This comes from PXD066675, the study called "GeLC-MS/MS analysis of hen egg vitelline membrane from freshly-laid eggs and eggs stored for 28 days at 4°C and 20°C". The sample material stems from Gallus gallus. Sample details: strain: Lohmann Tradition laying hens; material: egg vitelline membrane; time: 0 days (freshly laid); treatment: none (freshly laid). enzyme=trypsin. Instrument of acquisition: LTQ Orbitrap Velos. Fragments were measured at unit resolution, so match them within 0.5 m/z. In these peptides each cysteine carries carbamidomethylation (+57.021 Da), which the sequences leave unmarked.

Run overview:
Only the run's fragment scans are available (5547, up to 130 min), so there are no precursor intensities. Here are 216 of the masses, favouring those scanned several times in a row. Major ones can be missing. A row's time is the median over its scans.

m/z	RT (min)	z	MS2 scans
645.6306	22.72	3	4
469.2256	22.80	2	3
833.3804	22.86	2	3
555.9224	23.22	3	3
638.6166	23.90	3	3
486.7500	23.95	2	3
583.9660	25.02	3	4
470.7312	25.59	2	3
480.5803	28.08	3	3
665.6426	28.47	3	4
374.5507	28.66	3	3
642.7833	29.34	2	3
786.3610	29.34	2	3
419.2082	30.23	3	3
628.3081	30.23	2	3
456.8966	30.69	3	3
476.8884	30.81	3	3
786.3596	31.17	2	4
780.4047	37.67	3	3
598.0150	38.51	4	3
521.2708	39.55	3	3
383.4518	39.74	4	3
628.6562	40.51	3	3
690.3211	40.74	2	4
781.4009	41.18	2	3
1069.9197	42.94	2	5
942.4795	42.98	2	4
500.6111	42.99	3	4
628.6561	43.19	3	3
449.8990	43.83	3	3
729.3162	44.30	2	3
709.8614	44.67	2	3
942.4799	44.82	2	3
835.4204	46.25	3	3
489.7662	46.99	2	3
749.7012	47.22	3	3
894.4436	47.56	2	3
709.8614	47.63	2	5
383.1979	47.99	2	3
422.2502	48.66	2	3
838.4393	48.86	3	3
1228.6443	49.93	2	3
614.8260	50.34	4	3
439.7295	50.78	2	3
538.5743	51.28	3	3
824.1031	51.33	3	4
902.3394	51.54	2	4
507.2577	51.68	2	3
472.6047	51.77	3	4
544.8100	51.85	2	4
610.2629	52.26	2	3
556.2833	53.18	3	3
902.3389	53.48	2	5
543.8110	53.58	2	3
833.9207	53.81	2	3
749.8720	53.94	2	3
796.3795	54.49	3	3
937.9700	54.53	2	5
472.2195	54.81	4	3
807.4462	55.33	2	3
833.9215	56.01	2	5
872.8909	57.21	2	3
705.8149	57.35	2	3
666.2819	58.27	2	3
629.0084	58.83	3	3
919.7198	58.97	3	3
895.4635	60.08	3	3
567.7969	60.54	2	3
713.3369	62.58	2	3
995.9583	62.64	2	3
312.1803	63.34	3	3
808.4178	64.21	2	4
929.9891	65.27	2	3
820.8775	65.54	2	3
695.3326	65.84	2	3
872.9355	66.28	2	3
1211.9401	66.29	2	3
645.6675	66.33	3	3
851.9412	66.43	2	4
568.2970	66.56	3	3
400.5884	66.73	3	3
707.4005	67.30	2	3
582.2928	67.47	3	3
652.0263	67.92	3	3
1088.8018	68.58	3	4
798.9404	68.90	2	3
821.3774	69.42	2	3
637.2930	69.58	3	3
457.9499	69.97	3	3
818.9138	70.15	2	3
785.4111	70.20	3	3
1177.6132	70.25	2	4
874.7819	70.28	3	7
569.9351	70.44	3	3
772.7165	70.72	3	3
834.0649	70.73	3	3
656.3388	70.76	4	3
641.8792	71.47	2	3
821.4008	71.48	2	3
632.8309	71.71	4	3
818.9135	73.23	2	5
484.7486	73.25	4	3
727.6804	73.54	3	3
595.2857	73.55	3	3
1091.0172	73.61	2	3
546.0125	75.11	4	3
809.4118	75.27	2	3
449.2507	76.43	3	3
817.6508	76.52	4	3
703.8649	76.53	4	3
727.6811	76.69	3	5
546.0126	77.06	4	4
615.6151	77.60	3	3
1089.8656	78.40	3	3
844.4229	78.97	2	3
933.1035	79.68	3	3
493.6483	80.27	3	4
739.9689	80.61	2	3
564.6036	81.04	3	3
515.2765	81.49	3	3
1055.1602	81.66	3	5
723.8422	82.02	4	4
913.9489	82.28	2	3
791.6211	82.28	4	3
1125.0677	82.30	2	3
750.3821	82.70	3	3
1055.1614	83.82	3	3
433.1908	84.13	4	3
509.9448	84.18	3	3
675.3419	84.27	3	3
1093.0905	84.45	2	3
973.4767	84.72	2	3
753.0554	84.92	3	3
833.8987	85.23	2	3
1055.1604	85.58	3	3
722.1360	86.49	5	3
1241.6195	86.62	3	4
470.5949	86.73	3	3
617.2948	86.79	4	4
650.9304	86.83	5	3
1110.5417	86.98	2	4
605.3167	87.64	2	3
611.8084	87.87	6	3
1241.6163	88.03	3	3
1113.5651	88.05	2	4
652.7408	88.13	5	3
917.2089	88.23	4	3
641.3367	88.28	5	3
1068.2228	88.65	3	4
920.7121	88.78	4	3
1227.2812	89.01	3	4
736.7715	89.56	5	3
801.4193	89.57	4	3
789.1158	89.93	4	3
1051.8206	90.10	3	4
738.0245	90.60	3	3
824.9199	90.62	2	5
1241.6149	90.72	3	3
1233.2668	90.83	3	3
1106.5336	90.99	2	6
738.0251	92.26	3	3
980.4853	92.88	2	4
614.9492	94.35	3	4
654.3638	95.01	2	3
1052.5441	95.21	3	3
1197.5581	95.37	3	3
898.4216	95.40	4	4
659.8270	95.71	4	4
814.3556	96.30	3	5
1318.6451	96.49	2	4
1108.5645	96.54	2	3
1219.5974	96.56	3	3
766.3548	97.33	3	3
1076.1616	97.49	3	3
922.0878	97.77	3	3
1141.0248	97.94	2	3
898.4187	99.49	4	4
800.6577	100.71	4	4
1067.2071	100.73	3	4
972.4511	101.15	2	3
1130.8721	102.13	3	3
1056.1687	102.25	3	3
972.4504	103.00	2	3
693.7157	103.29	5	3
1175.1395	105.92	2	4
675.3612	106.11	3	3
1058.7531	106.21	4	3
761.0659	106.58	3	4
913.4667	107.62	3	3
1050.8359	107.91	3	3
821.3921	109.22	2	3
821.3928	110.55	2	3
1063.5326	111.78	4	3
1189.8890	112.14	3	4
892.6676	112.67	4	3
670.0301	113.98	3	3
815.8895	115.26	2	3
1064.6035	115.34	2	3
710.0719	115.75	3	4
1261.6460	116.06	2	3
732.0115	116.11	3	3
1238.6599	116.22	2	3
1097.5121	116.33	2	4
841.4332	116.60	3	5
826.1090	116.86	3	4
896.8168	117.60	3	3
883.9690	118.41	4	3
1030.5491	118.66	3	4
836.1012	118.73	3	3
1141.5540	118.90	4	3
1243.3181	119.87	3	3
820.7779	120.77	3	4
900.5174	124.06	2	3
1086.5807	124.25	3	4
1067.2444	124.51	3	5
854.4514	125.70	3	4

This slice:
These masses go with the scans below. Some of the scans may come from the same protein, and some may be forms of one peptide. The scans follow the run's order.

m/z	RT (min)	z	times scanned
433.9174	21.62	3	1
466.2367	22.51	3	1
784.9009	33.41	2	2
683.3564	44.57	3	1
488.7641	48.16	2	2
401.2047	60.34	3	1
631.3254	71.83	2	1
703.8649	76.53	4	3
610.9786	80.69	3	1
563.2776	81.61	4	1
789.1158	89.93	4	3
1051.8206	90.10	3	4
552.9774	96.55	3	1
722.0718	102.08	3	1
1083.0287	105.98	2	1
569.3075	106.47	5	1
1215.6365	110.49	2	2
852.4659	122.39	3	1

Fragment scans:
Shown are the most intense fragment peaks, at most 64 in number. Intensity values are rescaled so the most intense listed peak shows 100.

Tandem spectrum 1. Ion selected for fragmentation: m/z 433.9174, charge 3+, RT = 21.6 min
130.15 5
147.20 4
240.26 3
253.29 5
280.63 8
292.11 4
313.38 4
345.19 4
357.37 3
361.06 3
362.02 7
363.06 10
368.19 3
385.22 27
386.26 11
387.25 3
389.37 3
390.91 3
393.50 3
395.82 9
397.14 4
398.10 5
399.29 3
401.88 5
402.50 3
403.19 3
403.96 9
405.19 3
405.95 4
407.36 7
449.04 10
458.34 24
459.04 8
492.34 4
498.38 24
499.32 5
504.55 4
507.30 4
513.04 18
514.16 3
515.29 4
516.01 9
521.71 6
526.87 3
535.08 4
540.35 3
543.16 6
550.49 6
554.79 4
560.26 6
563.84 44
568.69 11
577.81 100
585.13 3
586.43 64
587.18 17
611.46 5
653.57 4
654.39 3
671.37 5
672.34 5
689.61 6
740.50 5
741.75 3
Annotation: {"147.20": "y1 +K", "403.96": "y3 +QE", "560.26": "y4 +R", "458.34": "y7 2+ +LLE", "516.01": "y8 2+ +D", "385.22": "b3 +IRD", "498.38": "b4 +L", "611.46": "b5 +L", "740.50": "b6 +E", "449.04": "b7 2+ +R", "513.04": "b8 2+ +Q", "577.81": "b9 2+ +E", "568.69": "b9-H2O 2+ or b9-NH3 2+", "499.32": "b4 isotope"}
Hits:
* IRDLLERQEK: very high

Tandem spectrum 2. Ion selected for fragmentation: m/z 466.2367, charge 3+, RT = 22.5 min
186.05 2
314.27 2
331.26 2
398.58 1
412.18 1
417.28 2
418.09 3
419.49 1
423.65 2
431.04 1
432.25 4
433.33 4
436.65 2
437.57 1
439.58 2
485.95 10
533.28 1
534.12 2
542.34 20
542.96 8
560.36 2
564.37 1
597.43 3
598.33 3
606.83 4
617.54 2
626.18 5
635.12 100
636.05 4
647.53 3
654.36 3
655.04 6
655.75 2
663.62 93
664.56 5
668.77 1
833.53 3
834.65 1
Annotation: {"331.26": "y3 +PSK", "432.25": "y4 +T", "647.53": "y6 +SQ", "833.53": "y7 +W", "485.95": "y8 2+ +H", "635.12": "y11 2+ +GQI", "663.62": "y12 2+ +G", "597.43": "y10-H2O 2+", "654.36": "y12-H2O 2+", "542.34": "y9 2+ or y5-H2O", "834.65": "y7 isotope"}
Hits:
* AGGQIHWSQTPSK: very high

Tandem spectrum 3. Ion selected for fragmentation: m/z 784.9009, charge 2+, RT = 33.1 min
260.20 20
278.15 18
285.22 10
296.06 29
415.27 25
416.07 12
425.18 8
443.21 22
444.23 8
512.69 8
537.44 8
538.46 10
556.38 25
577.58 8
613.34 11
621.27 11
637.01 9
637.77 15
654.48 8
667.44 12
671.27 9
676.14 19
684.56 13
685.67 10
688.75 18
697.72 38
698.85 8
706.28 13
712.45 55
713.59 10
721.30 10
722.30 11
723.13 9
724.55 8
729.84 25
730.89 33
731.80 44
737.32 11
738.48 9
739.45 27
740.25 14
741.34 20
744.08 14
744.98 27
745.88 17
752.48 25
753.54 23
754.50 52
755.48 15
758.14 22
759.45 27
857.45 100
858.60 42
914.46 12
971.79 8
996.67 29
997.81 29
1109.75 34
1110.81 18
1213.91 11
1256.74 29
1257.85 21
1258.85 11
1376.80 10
Annotation: {"613.34": "y5", "857.45": "y7 +PF", "296.06": "b3 +ASH", "443.21": "b4 +F", "556.38": "b5 +I", "712.45": "b6 +R", "654.48": "b11 2+", "697.72": "b12 2+ +S", "278.15": "b3-H2O", "425.18": "b4-H2O", "1376.80": "b12-H2O", "415.27": "a4", "444.23": "b4 isotope", "713.59": "b6 isotope", "858.60": "y7 isotope"}
Hits:
* ASHFIRPFYSTSR: very high

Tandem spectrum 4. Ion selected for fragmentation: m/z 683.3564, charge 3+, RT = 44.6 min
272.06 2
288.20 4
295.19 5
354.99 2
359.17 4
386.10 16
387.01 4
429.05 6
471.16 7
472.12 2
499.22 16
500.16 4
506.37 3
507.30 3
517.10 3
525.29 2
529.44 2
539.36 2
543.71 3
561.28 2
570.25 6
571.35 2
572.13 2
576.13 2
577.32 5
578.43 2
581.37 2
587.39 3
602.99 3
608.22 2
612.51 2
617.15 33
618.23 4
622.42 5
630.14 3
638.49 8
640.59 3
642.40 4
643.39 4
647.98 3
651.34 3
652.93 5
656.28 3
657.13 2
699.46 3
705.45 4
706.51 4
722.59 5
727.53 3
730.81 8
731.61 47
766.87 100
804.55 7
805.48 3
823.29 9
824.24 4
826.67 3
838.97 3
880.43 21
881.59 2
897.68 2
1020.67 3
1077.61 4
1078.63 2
Annotation: {"727.53": "y6", "617.15": "y11 2+", "730.81": "y13 2+ +EV", "766.87": "y14 2+ +A", "823.29": "y15 2+ +L", "517.10": "b4", "272.06": "b2-H2O", "386.10": "b3-H2O", "570.25": "b5-H2O", "880.43": "y16 2+ or y8-NH3", "571.35": "b5-H2O isotope"}
Hits:
* ECNLAEVPTHAVVVRPEK: very high

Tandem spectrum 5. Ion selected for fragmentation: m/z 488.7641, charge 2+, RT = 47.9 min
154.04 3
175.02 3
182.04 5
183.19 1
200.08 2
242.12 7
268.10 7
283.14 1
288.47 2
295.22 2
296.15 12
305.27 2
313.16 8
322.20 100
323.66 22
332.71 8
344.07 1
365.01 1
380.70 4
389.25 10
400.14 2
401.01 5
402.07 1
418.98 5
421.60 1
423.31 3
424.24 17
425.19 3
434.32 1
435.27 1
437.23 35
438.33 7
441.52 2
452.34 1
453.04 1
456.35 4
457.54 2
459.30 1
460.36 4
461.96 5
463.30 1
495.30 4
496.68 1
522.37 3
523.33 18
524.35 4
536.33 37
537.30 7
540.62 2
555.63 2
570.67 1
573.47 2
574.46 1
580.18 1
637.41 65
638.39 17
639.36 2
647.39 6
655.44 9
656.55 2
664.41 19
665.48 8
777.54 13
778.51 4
Annotation: {"175.02": "y1 +R", "322.20": "y2 +F", "437.23": "y3 +D", "536.33": "y4 +V", "664.41": "y5 +Q", "332.71": "y5 2+", "777.54": "y6 +I", "389.25": "y6 2+", "200.08": "b2 +QA", "313.16": "b3 +I", "655.44": "b6 +QVD", "647.39": "y5-NH3", "323.66": "y5-H2O 2+", "182.04": "b2-H2O", "295.22": "b3-H2O", "296.15": "b3-NH3", "423.31": "b4-H2O", "424.24": "b4-NH3", "522.37": "b5-H2O", "523.33": "b5-NH3", "637.41": "b6-H2O", "425.19": "b4-NH3 isotope", "438.33": "y3 isotope", "524.35": "b5-NH3 isotope", "537.30": "y4 isotope", "656.55": "b6 isotope", "665.48": "y5 isotope", "778.51": "y6 isotope"}
Hits:
* QAIQVDFR: very high

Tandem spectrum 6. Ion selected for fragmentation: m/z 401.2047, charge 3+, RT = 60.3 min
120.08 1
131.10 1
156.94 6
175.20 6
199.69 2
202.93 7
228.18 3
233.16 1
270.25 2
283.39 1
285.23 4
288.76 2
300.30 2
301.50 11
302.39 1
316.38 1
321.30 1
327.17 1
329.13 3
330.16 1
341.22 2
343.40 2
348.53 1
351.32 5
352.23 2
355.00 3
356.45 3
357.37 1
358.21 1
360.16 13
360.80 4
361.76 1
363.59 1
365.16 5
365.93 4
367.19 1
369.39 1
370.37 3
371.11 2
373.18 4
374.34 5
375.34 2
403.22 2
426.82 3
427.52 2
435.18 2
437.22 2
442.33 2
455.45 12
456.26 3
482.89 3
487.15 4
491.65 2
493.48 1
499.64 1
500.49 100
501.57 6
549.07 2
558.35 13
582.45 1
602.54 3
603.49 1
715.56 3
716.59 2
Annotation: {"455.45": "y5", "602.54": "y6 +F", "715.56": "y7 +L", "426.82": "y8 2+ +H", "500.49": "y9 2+ +F", "374.34": "b6 2+", "175.20": "a2", "456.26": "y5 isotope", "603.49": "y6 isotope"}
Hits:
* SDFHLFGPPGK: very high

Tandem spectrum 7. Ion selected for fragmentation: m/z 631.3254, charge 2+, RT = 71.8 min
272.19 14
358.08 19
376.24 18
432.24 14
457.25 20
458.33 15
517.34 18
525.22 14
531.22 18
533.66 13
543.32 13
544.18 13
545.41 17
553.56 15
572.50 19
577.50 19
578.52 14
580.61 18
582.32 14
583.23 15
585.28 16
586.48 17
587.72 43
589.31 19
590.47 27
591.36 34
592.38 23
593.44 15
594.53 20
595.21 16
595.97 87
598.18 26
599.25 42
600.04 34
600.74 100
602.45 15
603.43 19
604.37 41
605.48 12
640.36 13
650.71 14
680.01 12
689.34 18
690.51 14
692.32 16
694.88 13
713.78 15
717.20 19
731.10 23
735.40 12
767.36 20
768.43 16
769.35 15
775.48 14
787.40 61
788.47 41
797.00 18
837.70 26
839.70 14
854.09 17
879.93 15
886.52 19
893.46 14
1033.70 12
Annotation: {"272.19": "y2 +PR", "787.40": "y7", "886.52": "y8 +V", "1033.70": "y9 +F", "517.34": "y9 2+", "376.24": "b3 +EVF", "358.08": "b3-H2O", "457.25": "b4-H2O", "788.47": "y7 isotope"}
Hits:
* EVFVTDLDAPR: high

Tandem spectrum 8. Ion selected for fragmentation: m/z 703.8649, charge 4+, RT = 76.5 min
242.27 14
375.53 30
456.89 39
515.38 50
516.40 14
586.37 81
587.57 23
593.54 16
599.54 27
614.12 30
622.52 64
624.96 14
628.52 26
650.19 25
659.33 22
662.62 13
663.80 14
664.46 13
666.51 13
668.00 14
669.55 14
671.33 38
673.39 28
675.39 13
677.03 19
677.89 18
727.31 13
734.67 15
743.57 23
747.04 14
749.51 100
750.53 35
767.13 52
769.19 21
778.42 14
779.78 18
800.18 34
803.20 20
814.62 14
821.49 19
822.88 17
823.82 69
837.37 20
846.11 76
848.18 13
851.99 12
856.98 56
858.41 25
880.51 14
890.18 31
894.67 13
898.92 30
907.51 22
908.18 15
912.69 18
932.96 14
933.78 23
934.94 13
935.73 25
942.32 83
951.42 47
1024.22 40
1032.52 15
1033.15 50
Annotation: {"515.38": "y5", "586.37": "y6 +A", "749.51": "y7 +Y", "375.53": "y7 2+", "456.89": "y8 2+ +Y", "673.39": "y13 2+", "242.27": "b2 +LK", "734.67": "b13 2+", "907.51": "b17 2+", "951.42": "b18 2+ +S", "1032.52": "b19 2+ +Y", "823.82": "b23 3+", "848.18": "b16-H2O 2+ or y16-H2O 2+", "856.98": "y16 2+ or b16 2+", "912.69": "y8 or y17-H2O 2+", "516.40": "y5 isotope", "587.57": "y6 isotope", "750.53": "y7 isotope"}
Hits:
* LKPVAAEVYEHTEGSTTSYYAVAVVK: high

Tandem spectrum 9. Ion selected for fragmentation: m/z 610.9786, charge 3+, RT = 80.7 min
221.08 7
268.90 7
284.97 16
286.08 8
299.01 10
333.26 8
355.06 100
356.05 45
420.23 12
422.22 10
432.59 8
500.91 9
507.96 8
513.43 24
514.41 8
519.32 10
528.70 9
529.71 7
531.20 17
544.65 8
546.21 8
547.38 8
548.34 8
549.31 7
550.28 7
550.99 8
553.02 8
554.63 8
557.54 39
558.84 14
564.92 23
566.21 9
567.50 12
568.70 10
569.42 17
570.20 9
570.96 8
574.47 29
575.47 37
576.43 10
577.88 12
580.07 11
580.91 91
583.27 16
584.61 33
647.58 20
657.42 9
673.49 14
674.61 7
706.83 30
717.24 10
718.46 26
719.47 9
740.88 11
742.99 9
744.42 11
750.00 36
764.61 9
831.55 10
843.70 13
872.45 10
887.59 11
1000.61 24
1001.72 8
Annotation: {"333.26": "y3 +SVK", "420.23": "y4 +S", "519.32": "y5 +V", "647.58": "y6 +Q", "718.46": "y7 +A", "831.55": "y8 +L", "554.63": "y10 2+ +YL", "583.27": "y11 2+ +G", "566.21": "b5", "887.59": "b8 +TGY", "1000.61": "b9 +L", "500.91": "b9 2+", "557.54": "b10 2+ +L", "706.83": "b13 2+ +AQV", "750.00": "b14 2+ +S", "719.47": "y7 isotope", "1001.72": "b9 isotope"}
Hits:
* (pyro)-QSTEHTGYLLAQVSSVK: very high

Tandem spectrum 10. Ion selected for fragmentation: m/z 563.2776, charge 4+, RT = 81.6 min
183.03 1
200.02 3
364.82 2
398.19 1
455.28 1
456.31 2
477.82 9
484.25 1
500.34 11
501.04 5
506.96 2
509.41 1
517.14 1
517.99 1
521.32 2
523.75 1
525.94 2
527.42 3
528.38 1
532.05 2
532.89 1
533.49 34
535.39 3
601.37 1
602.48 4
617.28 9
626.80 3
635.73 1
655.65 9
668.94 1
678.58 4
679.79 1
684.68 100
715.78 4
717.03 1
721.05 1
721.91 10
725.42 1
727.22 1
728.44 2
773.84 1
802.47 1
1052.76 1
Annotation: {"602.48": "y6", "500.34": "y9 2+ +FHL", "477.82": "y13 3+", "655.65": "y18 3+", "684.68": "y19 3+ +S", "617.28": "y17 3+ or b12-H2O 2+"}
Hits:
* AQSDFGVDTKSDFHLFGPPGK: very high

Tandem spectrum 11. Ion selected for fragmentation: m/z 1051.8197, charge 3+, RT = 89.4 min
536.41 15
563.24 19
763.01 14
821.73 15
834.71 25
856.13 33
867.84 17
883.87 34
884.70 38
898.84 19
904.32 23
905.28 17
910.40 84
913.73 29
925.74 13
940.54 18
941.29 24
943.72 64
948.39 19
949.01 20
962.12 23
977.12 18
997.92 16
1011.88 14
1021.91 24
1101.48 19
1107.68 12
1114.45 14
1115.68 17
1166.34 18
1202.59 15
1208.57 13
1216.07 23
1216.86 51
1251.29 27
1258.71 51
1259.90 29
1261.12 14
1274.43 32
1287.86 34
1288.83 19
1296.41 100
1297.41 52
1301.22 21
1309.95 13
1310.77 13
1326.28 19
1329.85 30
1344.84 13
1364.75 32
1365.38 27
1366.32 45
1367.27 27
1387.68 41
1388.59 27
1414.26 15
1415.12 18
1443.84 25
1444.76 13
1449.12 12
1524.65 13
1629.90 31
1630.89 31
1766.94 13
Annotation: {"536.41": "y4", "1258.71": "y11", "1329.85": "y12 +A", "1443.84": "y13 +N", "1629.90": "y15 +GE", "1766.94": "y16 +H", "883.87": "y16 2+", "940.54": "y17 2+ +I", "1216.07": "y22 2+", "1296.41": "y23 2+ +C", "1364.75": "y24 2+ +H", "910.40": "y24 3+", "1414.26": "y25 2+ +V", "563.24": "b4", "1387.68": "b11", "1524.65": "b12 +H", "763.01": "b12 2+", "856.13": "b14 2+ +GE", "948.39": "b16 2+ +NA", "977.12": "b17 2+ +G", "1309.95": "b23 2+", "1366.32": "b24 2+ +L", "1251.29": "b22-H2O 2+", "1259.90": "y11 isotope", "1388.59": "b11 isotope", "1444.76": "y13 isotope", "1630.89": "y15 isotope"}
Hits:
* YYVHCTTEGYIHGENAGSCFATVLYLK: very high

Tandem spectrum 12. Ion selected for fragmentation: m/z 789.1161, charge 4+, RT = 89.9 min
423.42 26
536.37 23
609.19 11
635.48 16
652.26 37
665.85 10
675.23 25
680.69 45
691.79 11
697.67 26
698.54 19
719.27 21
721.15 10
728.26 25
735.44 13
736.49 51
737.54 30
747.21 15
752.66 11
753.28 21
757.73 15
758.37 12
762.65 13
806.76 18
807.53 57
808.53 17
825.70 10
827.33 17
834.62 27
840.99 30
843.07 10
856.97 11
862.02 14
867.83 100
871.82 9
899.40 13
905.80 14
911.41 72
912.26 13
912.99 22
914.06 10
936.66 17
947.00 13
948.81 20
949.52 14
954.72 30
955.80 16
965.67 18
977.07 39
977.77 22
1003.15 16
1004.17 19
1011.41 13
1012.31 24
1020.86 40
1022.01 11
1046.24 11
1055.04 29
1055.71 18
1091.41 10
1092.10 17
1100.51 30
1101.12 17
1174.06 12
Annotation: {"423.42": "y3 +YLK", "536.37": "y4 +L", "635.48": "y5 +V", "736.49": "y6 +T", "807.53": "y7 +A", "954.72": "y8 +F", "912.99": "b15 2+", "977.07": "b17 2+ +AG", "1020.86": "b18 2+ +S", "680.69": "b18 3+", "1100.51": "b19 2+ +C", "1174.06": "b20 2+ +F", "911.41": "b24 3+", "737.54": "y6 isotope", "808.53": "y7 isotope", "955.80": "y8 isotope"}
Hits:
* YYVHCTTEGYIHGENAGSCFATVLYLK: very high

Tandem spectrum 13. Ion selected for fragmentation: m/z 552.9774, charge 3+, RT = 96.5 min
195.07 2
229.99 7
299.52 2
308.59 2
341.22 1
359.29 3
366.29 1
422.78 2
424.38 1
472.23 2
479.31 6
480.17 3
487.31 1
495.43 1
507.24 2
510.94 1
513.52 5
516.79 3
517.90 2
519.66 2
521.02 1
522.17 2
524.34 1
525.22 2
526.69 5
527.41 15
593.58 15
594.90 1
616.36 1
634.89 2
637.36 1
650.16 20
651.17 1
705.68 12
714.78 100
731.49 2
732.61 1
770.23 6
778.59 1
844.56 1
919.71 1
Annotation: {"731.49": "y6", "479.31": "y8 2+ +IL", "593.58": "y10 2+ +LD", "714.78": "y12 2+ +EL", "519.66": "y13 3+ +Q", "229.99": "b2 +TQ", "472.23": "b4 +EL", "705.68": "y12-H2O 2+", "650.16": "y11 2+ or b11 2+"}
Hits:
* TQELLDILDEKAIR: very high

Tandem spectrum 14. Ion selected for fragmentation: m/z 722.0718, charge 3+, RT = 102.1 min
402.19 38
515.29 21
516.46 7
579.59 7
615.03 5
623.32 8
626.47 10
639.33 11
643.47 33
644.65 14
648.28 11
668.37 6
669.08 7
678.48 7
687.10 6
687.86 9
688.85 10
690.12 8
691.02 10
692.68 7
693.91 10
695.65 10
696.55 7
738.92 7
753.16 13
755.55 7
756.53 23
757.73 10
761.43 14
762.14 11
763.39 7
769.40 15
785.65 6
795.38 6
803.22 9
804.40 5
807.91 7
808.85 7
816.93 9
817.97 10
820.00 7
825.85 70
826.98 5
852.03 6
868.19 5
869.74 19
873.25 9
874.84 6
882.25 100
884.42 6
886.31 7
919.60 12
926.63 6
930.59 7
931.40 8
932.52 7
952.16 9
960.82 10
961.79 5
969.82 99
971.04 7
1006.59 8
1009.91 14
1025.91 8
Annotation: {"402.19": "y4", "515.29": "y5 +I", "643.47": "y6 +Q", "756.53": "y7 +L", "919.60": "y8 +Y", "1006.59": "y9 +S", "738.92": "y13 2+", "869.74": "y15 2+ +NF", "969.82": "y17 2+ +SI", "761.43": "b13 2+", "825.85": "b14 2+ +Q", "882.25": "b15 2+ +I", "930.59": "b16 2+ +P", "1009.91": "b18 2+ +SA", "626.47": "y6-NH3", "873.25": "b15-H2O 2+", "516.46": "y5 isotope", "644.65": "y6 isotope"}
Hits:
* LISINFVNKESYLQIPSAK: very high

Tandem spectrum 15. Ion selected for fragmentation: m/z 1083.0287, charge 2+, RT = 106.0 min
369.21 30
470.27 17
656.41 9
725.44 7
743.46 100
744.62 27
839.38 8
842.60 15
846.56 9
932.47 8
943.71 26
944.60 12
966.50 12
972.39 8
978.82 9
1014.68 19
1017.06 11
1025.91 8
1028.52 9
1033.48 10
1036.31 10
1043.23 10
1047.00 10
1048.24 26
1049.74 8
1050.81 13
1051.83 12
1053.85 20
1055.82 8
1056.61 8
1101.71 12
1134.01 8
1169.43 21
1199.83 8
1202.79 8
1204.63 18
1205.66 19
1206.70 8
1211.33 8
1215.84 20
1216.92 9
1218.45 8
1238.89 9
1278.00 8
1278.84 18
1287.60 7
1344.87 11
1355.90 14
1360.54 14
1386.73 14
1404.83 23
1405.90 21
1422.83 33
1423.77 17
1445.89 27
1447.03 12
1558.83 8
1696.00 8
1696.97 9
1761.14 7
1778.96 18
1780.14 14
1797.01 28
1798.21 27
Annotation: {"369.21": "y3 +PPR", "470.27": "y4 +T", "656.41": "y5 +W", "743.46": "y6 +S", "842.60": "y7 +V", "943.71": "y8 +T", "1014.68": "y9 +A", "1101.71": "y10 +S", "1215.84": "y11 +N", "1344.87": "y12 +E", "1445.89": "y13 +T", "1558.83": "y14 +I", "1761.14": "y16 +SD", "1422.83": "b14", "1696.00": "b16 +SW", "1797.01": "b17 +T", "725.44": "y6-H2O", "932.47": "b9-H2O", "1204.63": "b12-H2O", "1205.66": "b12-NH3", "1404.83": "b14-H2O", "1778.96": "b17-H2O", "744.62": "y6 isotope", "944.60": "y8 isotope", "1206.70": "b12-NH3 isotope", "1216.92": "y11 isotope", "1405.90": "b14-H2O isotope", "1423.77": "b14 isotope", "1447.03": "y13 isotope", "1696.97": "b16 isotope", "1780.14": "b17-H2O isotope", "1798.21": "b17 isotope"}
Hits:
* GISFSDITENSATVSWTPPR: very high

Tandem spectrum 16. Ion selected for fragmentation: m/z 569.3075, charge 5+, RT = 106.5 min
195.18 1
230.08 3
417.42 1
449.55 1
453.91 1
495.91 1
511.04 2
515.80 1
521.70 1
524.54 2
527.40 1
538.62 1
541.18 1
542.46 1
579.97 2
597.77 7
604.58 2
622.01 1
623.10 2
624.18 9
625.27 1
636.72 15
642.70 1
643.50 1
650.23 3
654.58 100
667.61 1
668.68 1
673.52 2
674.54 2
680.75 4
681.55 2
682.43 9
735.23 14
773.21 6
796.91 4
Annotation: {"230.08": "b2 +TQ", "650.23": "y5-NH3", "624.18": "y10 2+ or b7-NH3"}
Hits:
* TQAGVAIYLDKLSHVSETYVLHLER: high

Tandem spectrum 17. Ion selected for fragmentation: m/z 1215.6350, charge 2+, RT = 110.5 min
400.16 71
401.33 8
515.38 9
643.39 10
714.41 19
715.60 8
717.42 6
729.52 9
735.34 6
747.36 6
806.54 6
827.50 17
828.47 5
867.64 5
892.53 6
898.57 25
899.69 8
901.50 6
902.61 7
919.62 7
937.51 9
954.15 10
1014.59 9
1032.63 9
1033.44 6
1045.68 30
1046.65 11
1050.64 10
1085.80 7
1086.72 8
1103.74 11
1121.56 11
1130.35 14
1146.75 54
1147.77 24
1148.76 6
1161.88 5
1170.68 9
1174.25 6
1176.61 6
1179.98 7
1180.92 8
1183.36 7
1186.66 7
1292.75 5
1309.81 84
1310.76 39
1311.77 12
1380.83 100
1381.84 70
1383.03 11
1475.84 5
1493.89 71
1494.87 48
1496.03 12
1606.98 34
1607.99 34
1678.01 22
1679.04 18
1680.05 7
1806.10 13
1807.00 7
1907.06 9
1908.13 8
Annotation: {"400.16": "y3 +PQR", "515.38": "y4 +D", "643.39": "y5 +K", "714.41": "y6 +A", "827.50": "y7 +L", "898.57": "y8 +A", "1045.68": "y9 +F", "1146.75": "y10 +T", "1309.81": "y11 +Y", "1380.83": "y12 +A", "1493.89": "y13 +L", "747.36": "y13 2+", "1606.98": "y14 +L", "1678.01": "y15 +A", "1806.10": "y16 +Q", "1907.06": "y17 +T", "954.15": "y17 2+", "937.51": "b9", "1050.64": "b10 +L", "1121.56": "b11 +A", "1292.75": "y11-NH3", "1475.84": "y13-H2O", "735.34": "b7-H2O", "806.54": "b8-H2O", "919.62": "b9-H2O", "1032.63": "b10-H2O", "1103.74": "b11-H2O", "401.33": "y3 isotope", "715.60": "y6 isotope", "828.47": "y7 isotope", "899.69": "y8 isotope", "1046.65": "y9 isotope", "1147.77": "y10 isotope", "1310.76": "y11 isotope", "1381.84": "y12 isotope", "1494.87": "y13 isotope", "1607.99": "y14 isotope", "1679.04": "y15 isotope", "1807.00": "y16 isotope", "1908.13": "y17 isotope"}
Hits:
* ATSTYTQALLAYTFALAKDPQR: very high

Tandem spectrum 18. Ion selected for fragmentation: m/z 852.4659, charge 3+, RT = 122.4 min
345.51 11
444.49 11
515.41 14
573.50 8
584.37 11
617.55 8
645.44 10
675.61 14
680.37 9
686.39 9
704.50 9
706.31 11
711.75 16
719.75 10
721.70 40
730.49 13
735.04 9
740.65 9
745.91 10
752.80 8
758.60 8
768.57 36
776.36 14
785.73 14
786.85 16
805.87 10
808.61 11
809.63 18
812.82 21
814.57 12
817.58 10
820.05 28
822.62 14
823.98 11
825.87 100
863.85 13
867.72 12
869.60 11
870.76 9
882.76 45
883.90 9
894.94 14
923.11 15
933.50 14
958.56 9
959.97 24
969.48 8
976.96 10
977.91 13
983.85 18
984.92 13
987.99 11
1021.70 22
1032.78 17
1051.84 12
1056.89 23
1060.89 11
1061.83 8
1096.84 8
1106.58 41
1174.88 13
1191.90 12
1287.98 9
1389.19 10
Annotation: {"345.51": "y3 +GIR", "444.49": "y4 +V", "515.41": "y5 +A", "711.75": "y7 +PV", "768.57": "y8 +G", "825.87": "y9 +G", "882.76": "y10 +G", "983.85": "y11 +T", "1096.84": "y12 +L", "812.82": "b8", "869.60": "b9 +G", "1032.78": "b10 +Y", "1174.88": "b12 +AA", "1287.98": "b13 +L", "730.49": "b15 2+ +TA", "894.94": "b19 2+", "923.11": "b20 2+ +G", "1056.89": "b23 2+ +PVA", "1106.58": "b24 2+ +V", "721.70": "b15-H2O 2+", "584.37": "b6 or y13 2+", "883.90": "y10 isotope", "984.92": "y11 isotope"}
Hits:
* ALQAAEDLGYAALTALTGGGPVAVGIR: very high

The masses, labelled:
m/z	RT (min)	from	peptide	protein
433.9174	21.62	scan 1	IRDLLERQEK	Ovotransferrin (P02789)
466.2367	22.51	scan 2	AGGQIHWSQTPSK	A2ML1
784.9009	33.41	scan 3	ASHFIRPFYSTSR	A2ML1
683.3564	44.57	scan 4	ECNLAEVPTHAVVVRPEK	Ovotransferrin (P02789)
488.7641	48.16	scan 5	QAIQVDFR	A2ML1
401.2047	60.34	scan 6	SDFHLFGPPGK	Ovotransferrin (P02789)
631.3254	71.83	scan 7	EVFVTDLDAPR	TNC
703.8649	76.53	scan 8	LKPVAAEVYEHTEGSTTSYYAVAVVK	a variant or close relative of Ovotransferrin (P02789)
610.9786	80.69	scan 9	(pyro)-QSTEHTGYLLAQVSSVK	Ovocalyxin-32 (Q90YI1)
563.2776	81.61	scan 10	AQSDFGVDTKSDFHLFGPPGK	Ovotransferrin (P02789)
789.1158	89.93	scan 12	YYVHCTTEGYIHGENAGSCFATVLYLK	Ovocalyxin-32 (Q90YI1)
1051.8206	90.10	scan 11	YYVHCTTEGYIHGENAGSCFATVLYLK	Ovocalyxin-32 (Q90YI1)
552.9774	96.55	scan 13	TQELLDILDEKAIR	A2ML1
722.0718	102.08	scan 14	LISINFVNKESYLQIPSAK	SLIT2
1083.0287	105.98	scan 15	GISFSDITENSATVSWTPPR	TNC
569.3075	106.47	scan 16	TQAGVAIYLDKLSHVSETYVLHLER	A2ML1
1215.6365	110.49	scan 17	ATSTYTQALLAYTFALAKDPQR	A2ML1
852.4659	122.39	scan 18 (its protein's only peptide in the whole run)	ALQAAEDLGYAALTALTGGGPVAVGIR	APOF (rests on one peptide)

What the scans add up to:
- Scans 1, 4, 6, 8 and 10: 5 peptides of Ovotransferrin (P02789) or of its close relatives.
- Scans 2, 3, 5, 13, 16 and 17: 6 peptides of Alpha-2-macroglobulin like 1 (A2ML1, A0A8V0ZQ48). These scans cover residues 15-27, 45-52, 706-754 and 971-995 of its 1028 residues.
- Scans 7 and 15: 2 peptides of Tenascin (TNC, P10039). These scans cover residues 858-868 and 1322-1341 of its 1808 residues.
- Scans 9, 11 and 12: 2 peptides of Ovocalyxin-32 (Q90YI1). These scans cover residues 87-113 and 184-200 of its 275 residues.